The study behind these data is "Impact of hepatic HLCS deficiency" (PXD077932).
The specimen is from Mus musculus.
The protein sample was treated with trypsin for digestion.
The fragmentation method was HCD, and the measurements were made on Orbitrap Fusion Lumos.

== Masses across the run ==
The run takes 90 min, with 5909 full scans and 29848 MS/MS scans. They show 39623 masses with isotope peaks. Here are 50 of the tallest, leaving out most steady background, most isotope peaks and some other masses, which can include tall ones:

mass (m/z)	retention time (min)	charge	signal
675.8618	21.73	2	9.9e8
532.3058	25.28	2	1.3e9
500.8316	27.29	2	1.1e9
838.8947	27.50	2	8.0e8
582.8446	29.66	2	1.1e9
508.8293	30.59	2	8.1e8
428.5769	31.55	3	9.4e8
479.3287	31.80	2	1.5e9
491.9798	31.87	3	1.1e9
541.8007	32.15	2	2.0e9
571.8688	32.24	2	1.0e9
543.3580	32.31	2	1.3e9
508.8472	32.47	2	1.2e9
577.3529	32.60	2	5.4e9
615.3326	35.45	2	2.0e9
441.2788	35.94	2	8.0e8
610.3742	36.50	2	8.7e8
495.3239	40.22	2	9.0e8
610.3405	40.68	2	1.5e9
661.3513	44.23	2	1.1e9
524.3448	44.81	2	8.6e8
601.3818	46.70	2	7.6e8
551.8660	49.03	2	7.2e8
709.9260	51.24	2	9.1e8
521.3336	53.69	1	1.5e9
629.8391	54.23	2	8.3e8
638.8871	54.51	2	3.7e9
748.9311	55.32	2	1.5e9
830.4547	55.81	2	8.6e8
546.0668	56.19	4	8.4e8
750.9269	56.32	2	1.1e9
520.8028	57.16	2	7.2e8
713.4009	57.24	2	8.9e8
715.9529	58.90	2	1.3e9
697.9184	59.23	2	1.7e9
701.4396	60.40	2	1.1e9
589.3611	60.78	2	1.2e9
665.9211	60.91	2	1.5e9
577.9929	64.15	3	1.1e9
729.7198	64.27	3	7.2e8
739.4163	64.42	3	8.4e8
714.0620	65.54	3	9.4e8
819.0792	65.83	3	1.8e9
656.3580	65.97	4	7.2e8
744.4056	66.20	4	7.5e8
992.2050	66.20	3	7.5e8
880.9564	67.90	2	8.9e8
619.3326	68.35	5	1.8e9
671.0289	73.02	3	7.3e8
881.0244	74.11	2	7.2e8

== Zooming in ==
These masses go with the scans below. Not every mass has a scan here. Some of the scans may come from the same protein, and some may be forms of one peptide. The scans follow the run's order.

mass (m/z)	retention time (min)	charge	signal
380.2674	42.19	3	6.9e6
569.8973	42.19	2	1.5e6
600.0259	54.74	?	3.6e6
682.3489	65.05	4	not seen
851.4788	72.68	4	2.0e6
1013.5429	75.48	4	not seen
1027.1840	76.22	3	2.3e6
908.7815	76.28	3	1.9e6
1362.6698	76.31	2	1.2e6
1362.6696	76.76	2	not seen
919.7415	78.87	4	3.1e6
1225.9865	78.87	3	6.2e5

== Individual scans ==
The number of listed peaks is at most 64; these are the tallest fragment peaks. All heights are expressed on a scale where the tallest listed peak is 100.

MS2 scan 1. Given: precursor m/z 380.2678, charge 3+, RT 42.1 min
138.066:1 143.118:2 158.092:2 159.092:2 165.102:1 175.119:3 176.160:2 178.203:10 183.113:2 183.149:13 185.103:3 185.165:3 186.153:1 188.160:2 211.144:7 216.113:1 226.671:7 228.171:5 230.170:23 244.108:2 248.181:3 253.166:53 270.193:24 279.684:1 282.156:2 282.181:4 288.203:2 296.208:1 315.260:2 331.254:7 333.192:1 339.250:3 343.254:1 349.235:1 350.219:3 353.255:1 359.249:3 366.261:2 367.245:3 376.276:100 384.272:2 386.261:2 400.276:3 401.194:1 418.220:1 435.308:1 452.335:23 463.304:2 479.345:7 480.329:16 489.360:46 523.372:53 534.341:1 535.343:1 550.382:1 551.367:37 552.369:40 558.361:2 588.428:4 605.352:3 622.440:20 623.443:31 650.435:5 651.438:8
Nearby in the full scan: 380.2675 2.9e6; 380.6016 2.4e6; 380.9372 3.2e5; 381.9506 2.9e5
Call: LRPIAVIK[TMT6plex]
Posterior probability: 99%
From: RNA-splicing ligase RtcB homolog (Rtcb, Q99LF4)
Assignments: b3-H2O++ 175.119; internal PI-CO 183.149; internal PI 211.144; cleaved tag 230.170; b2-NH3 253.166; b2 270.193; internal PIA 282.181; a3 339.250; b3-H2O 349.235; b3-NH3 350.219; y1-NH3 359.249; b3 367.245; y1 376.276; y6++ 435.308; a4 452.335; b4-NH3 463.304; b4 480.329; y2 489.360; a5 523.372; b5-NH3 534.341; b5 551.367; y3 588.428; a6 622.440; b6 650.435

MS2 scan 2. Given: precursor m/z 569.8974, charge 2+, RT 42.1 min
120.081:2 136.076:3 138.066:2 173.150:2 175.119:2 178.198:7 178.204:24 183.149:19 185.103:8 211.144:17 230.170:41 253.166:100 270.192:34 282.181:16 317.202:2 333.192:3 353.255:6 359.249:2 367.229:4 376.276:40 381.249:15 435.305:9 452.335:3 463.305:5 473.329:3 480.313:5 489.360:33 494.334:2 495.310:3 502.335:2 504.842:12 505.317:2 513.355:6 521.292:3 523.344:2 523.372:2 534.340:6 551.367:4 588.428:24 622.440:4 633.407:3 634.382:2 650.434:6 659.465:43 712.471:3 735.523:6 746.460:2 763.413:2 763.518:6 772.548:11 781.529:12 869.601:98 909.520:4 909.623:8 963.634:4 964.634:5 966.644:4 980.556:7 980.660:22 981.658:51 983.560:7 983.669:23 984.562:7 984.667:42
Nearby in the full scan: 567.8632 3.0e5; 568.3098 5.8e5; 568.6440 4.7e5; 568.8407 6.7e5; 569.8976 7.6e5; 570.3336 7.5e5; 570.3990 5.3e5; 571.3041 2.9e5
Same neutral mass as scan 1, at another charge and at about the same time. The peaks in common include that scan's b2, b5, b6, y1, y2, y3 and y6++.
Call: LRPIAVIK[TMT6plex]
Posterior probability: 99%
From: RNA-splicing ligase RtcB homolog (Rtcb, Q99LF4)
Assignments: internal PI-CO 183.149; internal PI 211.144; cleaved tag 230.170; b2-NH3 253.166; b2 270.192; internal PIA 282.181; y1-NH3 359.249; y1 376.276; internal PIAV 381.249; y6++ 435.305; b4-NH3 463.305; y2 489.360; internal PIAVI 494.334; y7-NH3++ 504.842; y7++ 513.355; a5 523.372; b5-NH3 534.340; b5 551.367; y3 588.428; a6 622.440; b6-NH3 633.407; b6 650.434; y4 659.465; a7 735.523; b7 763.518; y5 772.548; y6 869.601

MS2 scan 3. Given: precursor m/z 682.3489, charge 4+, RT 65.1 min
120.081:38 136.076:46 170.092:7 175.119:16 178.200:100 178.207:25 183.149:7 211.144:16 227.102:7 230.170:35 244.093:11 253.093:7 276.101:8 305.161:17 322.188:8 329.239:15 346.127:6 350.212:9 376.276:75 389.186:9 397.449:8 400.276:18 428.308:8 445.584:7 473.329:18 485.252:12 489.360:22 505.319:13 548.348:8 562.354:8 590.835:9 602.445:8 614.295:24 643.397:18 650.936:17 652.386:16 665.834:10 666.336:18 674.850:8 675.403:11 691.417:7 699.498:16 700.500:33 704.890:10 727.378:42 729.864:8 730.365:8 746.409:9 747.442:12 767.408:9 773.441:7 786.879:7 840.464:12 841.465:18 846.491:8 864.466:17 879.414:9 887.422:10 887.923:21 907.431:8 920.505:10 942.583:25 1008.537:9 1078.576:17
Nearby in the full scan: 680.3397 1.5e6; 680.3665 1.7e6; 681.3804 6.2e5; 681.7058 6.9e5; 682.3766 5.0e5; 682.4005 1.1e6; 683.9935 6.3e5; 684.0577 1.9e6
Call: [TMT6plex]-VVTNYNSAHDQNSNLLIEYFR
Posterior probability: 99%
From: Protein-glutamine gamma-glutamyltransferase 2 (Tgm2, P21981)
Assignments: Imm-F 120.081; Imm-Y 136.076; y1 175.119; cleaved tag 230.170; y2-NH3 305.161; y2 322.188; b1 329.239; b2 428.308; y3 485.252; y4 614.295; b4 643.397; b10++ 665.834; y5 727.378; b11++ 729.864; b11++ 13C 730.365; b12++ 786.879; y6 840.464; b14++ 887.422; b14++ 13C 887.923; b6 920.505; b8 1078.576

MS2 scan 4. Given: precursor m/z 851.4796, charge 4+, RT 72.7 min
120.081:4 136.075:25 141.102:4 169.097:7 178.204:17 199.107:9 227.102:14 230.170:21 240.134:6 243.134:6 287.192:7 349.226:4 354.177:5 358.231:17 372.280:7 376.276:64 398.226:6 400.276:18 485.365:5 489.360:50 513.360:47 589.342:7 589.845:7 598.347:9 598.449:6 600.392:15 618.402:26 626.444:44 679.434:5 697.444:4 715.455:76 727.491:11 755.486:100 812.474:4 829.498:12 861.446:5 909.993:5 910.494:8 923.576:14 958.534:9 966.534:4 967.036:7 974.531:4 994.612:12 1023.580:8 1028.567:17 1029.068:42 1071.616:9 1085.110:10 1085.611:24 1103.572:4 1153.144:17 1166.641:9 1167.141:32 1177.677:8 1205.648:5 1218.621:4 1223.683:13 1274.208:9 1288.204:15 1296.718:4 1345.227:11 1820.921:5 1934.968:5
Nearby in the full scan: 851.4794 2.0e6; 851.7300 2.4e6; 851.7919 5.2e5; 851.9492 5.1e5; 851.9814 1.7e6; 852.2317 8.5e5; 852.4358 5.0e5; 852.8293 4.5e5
Call: [TMT6plex]-GLLIEPAANSYLLAERDLYLENPEIK[TMT6plex]
Posterior probability: 99%
From: Protein-glutamine gamma-glutamyltransferase 2 (Tgm2, P21981)
Assignments: Imm-Y 136.075; internal PA-CO 141.102; internal PA 169.097; internal EP-CO 199.107; internal EP 227.102; cleaved tag 230.170; internal PAA 240.134; internal IE 243.134; b1 287.192; y4-H2O++ 349.226; internal PAAN 354.177; y4++ 358.231; a2 372.280; y1 376.276; b2 400.276; a3 485.365; y2 489.360; b3 513.360; a4 598.449; y3-H2O 600.392; y3 618.402; b4 626.444; y4-H2O 697.444; y4 715.455; a5 727.491; b5 755.486; y5-NH3 812.474; y5 829.498; y13++ 909.993; y13++ 13C 910.494; b7 923.576; y6 958.534; y14++ 966.534; y14++ 13C 967.036; b8 994.612; b17++ 1028.567; b17++ 13C 1029.068; y7 1071.616; b18++ 1085.110; b18++ 13C 1085.611; b19++ 1166.641; b10-H2O 1177.677

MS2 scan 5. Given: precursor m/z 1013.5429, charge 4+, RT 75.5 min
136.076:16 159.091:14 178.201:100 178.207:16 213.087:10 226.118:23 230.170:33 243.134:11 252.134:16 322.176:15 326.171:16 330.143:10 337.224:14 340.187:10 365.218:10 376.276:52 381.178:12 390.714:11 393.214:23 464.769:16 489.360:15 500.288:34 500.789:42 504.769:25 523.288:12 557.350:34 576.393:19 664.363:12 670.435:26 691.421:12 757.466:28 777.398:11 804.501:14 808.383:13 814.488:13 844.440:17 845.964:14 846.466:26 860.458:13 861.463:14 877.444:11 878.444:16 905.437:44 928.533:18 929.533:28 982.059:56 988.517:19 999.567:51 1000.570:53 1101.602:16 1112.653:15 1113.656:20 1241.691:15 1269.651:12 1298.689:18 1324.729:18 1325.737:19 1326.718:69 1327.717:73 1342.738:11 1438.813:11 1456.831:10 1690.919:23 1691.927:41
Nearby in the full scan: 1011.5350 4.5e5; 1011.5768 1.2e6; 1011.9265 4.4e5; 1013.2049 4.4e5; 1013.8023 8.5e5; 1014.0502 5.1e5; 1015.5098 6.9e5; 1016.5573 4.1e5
Call: [TMT6plex]-VLDLSGNALETLPPGEGLGPAEPPGLPQ[Deamidated]LQSLNLSGNR
Posterior probability: 40%
Could also be: [TMT6plex]-VLDLSGNALETLPPGEGLGPAEPPGLPQLQSLNLSGNR picked at isotope +1 - 15%; anything else - 45%
Deamidation and a 13C precursor both add about 1 Da.
From: Leucine-rich repeat-containing protein 47 (Lrrc47, Q505F5), if the peptide is right
Assignments (top candidate): internal GPA 226.118; cleaved tag 230.170; internal PPG 252.134; internal SGNA 330.143; internal LPQ[Deamidated] 340.187; internal LPPG 365.218; internal PPGE 381.178; b3 557.350; b4 670.435; b5 757.466; b6 814.488; y16++ 846.466; y8 860.458; b7 928.533; y9 988.517; b8 999.567; b8 13C 1000.570; y10 1101.602; b9 1112.653; b9 13C 1113.656; b10 1241.691; b11-H2O 1324.729; b11-H2O 13C 1325.737; b11 1342.738; b12-NH3 1438.813

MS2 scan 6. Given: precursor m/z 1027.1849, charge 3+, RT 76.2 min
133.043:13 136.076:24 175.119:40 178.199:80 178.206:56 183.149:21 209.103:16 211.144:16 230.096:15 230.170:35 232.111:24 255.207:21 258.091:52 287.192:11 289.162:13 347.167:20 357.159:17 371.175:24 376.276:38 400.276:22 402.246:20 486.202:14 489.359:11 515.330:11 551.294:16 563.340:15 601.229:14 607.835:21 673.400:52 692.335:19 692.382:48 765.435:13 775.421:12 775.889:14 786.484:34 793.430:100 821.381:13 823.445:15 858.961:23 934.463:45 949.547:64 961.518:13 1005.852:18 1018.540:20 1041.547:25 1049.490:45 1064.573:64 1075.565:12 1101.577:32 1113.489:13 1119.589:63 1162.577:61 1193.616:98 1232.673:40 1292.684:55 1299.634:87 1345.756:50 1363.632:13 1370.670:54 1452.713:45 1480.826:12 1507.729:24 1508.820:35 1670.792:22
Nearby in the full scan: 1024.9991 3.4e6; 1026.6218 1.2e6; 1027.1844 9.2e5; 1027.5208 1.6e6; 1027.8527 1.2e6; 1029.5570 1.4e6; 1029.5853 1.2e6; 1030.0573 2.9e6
Call: [TMT6plex]-GIYETPAGTILYHAHLDIEAFTM[Oxidation]DR
Posterior probability: 99%
From: Argininosuccinate synthase (Ass1, P16460)
Assignments: Imm-Y 136.076; y1 175.119; cleaved tag 230.170; b1 287.192; b2 400.276; b3 563.340; y6-CH4SO 692.335; b4 692.382; a5 765.435; b5-H2O 775.421; b5 793.430; y7-CH4SO 821.381; b13++ 823.445; b14++ 858.961; y8-CH4SO 934.463; b7 961.518; prec-CH4SO+++ 1005.852; b8 1018.540; b17++ 1041.547; y9-CH4SO 1049.490; b9-H2O 1101.577; y9 1113.489; b9 1119.589; y10-CH4SO 1162.577; b10 1232.673; y11-CH4SO 1299.634; b11 1345.756; y11 1363.632; y12-CH4SO 1370.670; a12 1480.826; y13-CH4SO 1507.729; b12 1508.820; y14-CH4SO 1670.792

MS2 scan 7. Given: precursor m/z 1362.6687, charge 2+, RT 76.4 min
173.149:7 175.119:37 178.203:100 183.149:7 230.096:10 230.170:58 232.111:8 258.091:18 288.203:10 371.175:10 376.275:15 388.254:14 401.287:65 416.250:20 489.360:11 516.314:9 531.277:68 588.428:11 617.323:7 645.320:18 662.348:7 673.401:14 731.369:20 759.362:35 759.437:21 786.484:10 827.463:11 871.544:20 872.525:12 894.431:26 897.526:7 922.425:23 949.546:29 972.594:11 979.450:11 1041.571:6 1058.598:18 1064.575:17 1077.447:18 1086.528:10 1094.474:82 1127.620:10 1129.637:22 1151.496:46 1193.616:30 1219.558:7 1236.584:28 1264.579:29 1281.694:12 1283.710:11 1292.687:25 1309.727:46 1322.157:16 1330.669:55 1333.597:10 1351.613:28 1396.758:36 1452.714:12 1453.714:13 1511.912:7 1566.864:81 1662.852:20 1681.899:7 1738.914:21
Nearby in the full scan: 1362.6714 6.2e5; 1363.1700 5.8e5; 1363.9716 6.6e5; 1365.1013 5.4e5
Call: [TMT6plex]-WDNNYGDGISPM[Oxidation]AWIGSVDILR
Posterior probability: 99%
From: Protein-glutamine gamma-glutamyltransferase 2 (Tgm2, P21981)
Assignments: y1 175.119; cleaved tag 230.170; y2 288.203; a1 388.254; y3 401.287; b1 416.250; y4 516.314; b2 531.277; a3 617.323; b3 645.320; a4 731.369; b4 759.362; y7 759.437; y8 872.525; a5 894.431; b5 922.425; b6 979.450; y9-NH3 1041.571; y9 1058.598; b7-NH3 1077.447; b7 1094.474; y10 1129.637; b8 1151.496; a9 1236.584; b9 1264.579; y12-CH4SO 1309.727; prec-CH4SO++ 1330.669; b10-H2O 1333.597; b10 1351.613; y13-CH4SO 1396.758; y15-CH4SO 1566.864; y16-CH4SO 1681.899; y17-CH4SO 1738.914

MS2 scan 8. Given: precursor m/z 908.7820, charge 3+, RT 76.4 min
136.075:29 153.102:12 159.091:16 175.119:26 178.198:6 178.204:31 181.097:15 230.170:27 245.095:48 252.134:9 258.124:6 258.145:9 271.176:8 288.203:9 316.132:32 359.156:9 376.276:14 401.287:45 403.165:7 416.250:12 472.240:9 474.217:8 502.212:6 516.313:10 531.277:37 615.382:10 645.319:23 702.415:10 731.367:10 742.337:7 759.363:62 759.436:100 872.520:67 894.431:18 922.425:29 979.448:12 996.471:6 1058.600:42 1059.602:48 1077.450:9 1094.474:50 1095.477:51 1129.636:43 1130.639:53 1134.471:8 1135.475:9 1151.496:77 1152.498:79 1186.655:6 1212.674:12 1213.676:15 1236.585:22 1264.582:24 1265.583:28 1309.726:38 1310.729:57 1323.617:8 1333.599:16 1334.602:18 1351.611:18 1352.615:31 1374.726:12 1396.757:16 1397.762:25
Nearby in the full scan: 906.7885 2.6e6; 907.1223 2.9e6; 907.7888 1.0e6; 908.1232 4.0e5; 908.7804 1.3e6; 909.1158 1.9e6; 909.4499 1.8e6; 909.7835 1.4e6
Same neutral mass as scan 7, in a different charge state and at about the same time. Recurring here: scan 7's y1, y2, y3, y4, y7, y8, y9 and y10.
Call: [TMT6plex]-WDNNYGDGISPM[Oxidation]AWIGSVDILR
Posterior probability: 99%
From: Protein-glutamine gamma-glutamyltransferase 2 (Tgm2, P21981)
Assignments: Imm-Y 136.075; Imm-W 159.091; y1 175.119; cleaved tag 230.170; internal PM[Oxidation] 245.095; internal AW 258.124; internal GIS 258.145; y2-NH3 271.176; y2 288.203; internal PM[Oxidation]A 316.132; internal GSVD 359.156; y3 401.287; internal SPM[Oxidation]A 403.165; b1 416.250; internal PM[Oxidation]AW 502.212; y4 516.313; b2 531.277; y5 615.382; b3 645.319; y6 702.415; a4 731.367; b4-NH3 742.337; b4 759.363; y7 759.436; y8 872.520; a5 894.431; b5 922.425; b6 979.448; y9 1058.600; y9 13C 1059.602; b7-NH3 1077.450; b7 1094.474; b7 13C 1095.477; y10 1129.636; y10 13C 1130.639; b8-NH3 1134.471; b8-NH3 13C 1135.475; b8 1151.496; b8 13C 1152.498; y11-CH4SO 1212.674; y11-CH4SO 13C 1213.676; a9 1236.585; b9 1264.582; b9 13C 1265.583; y12-CH4SO 1309.726; y12-CH4SO 13C 1310.729; a10 1323.617; b10-H2O 1333.599; b10-H2O 13C 1334.602; b10 1351.611; y13-CH4SO 1396.757; y13-CH4SO 13C 1397.762

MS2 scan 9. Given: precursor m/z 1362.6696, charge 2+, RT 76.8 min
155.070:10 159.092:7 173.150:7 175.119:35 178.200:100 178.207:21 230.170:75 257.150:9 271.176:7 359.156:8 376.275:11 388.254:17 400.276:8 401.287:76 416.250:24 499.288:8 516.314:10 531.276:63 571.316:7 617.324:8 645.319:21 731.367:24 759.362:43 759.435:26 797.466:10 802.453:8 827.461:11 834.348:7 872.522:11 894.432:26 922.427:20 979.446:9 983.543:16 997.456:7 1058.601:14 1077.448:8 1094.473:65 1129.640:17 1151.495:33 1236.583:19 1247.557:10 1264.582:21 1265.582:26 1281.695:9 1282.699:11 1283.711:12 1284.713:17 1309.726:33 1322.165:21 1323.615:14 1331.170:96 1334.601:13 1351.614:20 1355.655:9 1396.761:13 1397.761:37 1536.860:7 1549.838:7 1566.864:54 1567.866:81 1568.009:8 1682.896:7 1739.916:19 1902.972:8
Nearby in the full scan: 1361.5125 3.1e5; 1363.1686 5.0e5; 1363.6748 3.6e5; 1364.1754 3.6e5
The same neutral mass as scan 8, at another charge and at about the same time. The peaks in common include scan 8's b10, y1, y3, y4, y7, y8, y9 and y10.
Call: [TMT6plex]-WDNNYGDGISPM[Oxidation]AWIGSVDILR
Posterior probability: 99%
From: Protein-glutamine gamma-glutamyltransferase 2 (Tgm2, P21981)
Assignments: Imm-W 159.092; y1 175.119; cleaved tag 230.170; y2-NH3 271.176; internal GSVD 359.156; a1 388.254; y3 401.287; b1 416.250; y4-NH3 499.288; y4 516.314; b2 531.276; a3 617.324; b3 645.319; a4 731.367; b4 759.362; y7 759.435; y8 872.522; a5 894.432; b5 922.427; b6 979.446; y9 1058.601; b7-NH3 1077.448; b7 1094.473; y10 1129.640; b8 1151.495; a9 1236.583; b9-NH3 1247.557; b9 1264.582; b9 13C 1265.582; y12-CH4SO 1309.726; a10 1323.615; b10 1351.614; y13-CH4SO 1396.761; y15-CH4SO 1566.864; y15-CH4SO 13C 1567.866

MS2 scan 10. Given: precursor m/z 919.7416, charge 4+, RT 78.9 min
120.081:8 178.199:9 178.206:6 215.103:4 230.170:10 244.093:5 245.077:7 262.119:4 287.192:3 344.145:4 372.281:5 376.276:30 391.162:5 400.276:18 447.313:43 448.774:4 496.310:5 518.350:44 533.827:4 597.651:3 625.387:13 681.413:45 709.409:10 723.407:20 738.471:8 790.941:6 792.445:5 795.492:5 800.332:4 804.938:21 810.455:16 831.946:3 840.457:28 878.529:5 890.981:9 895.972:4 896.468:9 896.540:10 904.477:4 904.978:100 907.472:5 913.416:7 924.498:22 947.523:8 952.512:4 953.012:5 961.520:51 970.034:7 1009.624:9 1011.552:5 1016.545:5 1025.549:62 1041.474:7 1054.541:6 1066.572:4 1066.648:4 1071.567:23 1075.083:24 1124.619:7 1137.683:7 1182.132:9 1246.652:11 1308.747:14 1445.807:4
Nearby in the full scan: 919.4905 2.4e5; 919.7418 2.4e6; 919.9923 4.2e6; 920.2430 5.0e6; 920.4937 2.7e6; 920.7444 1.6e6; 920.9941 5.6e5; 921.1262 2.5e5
Call: [TMT6plex]-GLPQLGTLGAGNHYAEIQVVDEIFNEYAAK[TMT6plex]
Posterior probability: 99%
From: RNA-splicing ligase RtcB homolog (Rtcb, Q99LF4)
Assignments: Imm-F 120.081; internal VD 215.103; cleaved tag 230.170; internal NE 244.093; internal DE 245.077; internal FN 262.119; b1 287.192; internal VDE 344.145; a2 372.281; y1 376.276; internal FNE 391.162; b2 400.276; y2 447.313; y3 518.350; b4 625.387; y4 681.413; b13++ 723.407; b5 738.471; y5-H2O 792.445; b6 795.492; b14++ 804.938; y5 810.455; b15-NH3++ 831.946; b15++ 840.457; b7-H2O 878.529; b16-H2O++ 895.972; b16-NH3++ 896.468; b7 896.540; b16++ 904.978; y6-NH3 907.472; y6 924.498; b17-H2O++ 952.512; b17-NH3++ 953.012; b17++ 961.520; b8 1009.624; b18-H2O++ 1016.545; b18++ 1025.549; y7-NH3 1054.541; b19-NH3++ 1066.572; b9 1066.648; y7 1071.567; b19++ 1075.083; b20++ 1124.619; b10 1137.683; b21++ 1182.132; b22++ 1246.652; b12 1308.747; b13 1445.807

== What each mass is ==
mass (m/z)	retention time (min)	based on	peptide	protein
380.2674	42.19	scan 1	LRPIAVIK[TMT6plex]	Rtcb
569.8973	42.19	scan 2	LRPIAVIK[TMT6plex]	Rtcb
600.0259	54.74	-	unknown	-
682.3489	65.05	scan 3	[TMT6plex]-VVTNYNSAHDQNSNLLIEYFR	Tgm2
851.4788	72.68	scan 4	[TMT6plex]-GLLIEPAANSYLLAERDLYLENPEIK[TMT6plex]	Tgm2
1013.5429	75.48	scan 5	[TMT6plex]-VLDLSGNALETLPPGEGLGPAEPPGLPQ[Deamidated]LQSLNLSGNR (only a guess)	Lrrc47, if the peptide is right
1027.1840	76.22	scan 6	[TMT6plex]-GIYETPAGTILYHAHLDIEAFTM[Oxidation]DR	Ass1
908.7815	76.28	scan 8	[TMT6plex]-WDNNYGDGISPM[Oxidation]AWIGSVDILR	Tgm2
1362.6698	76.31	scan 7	[TMT6plex]-WDNNYGDGISPM[Oxidation]AWIGSVDILR	Tgm2
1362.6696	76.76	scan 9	[TMT6plex]-WDNNYGDGISPM[Oxidation]AWIGSVDILR	Tgm2
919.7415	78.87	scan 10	[TMT6plex]-GLPQLGTLGAGNHYAEIQVVDEIFNEYAAK[TMT6plex]	Rtcb
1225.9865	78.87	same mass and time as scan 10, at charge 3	[TMT6plex]-GLPQLGTLGAGNHYAEIQVVDEIFNEYAAK[TMT6plex]	Rtcb

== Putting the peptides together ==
- Scans 1, 2 and 10: 2 peptides of RNA-splicing ligase RtcB homolog (Rtcb, Q99LF4). These scans cover residues 215-244 and 497-504 of its 505 residues.
- Scans 3, 4, 7, 8 and 9: 3 peptides of Protein-glutamine gamma-glutamyltransferase 2 (Tgm2, P21981). These scans cover residues 241-262, 297-317 and 564-589 of its 686 residues.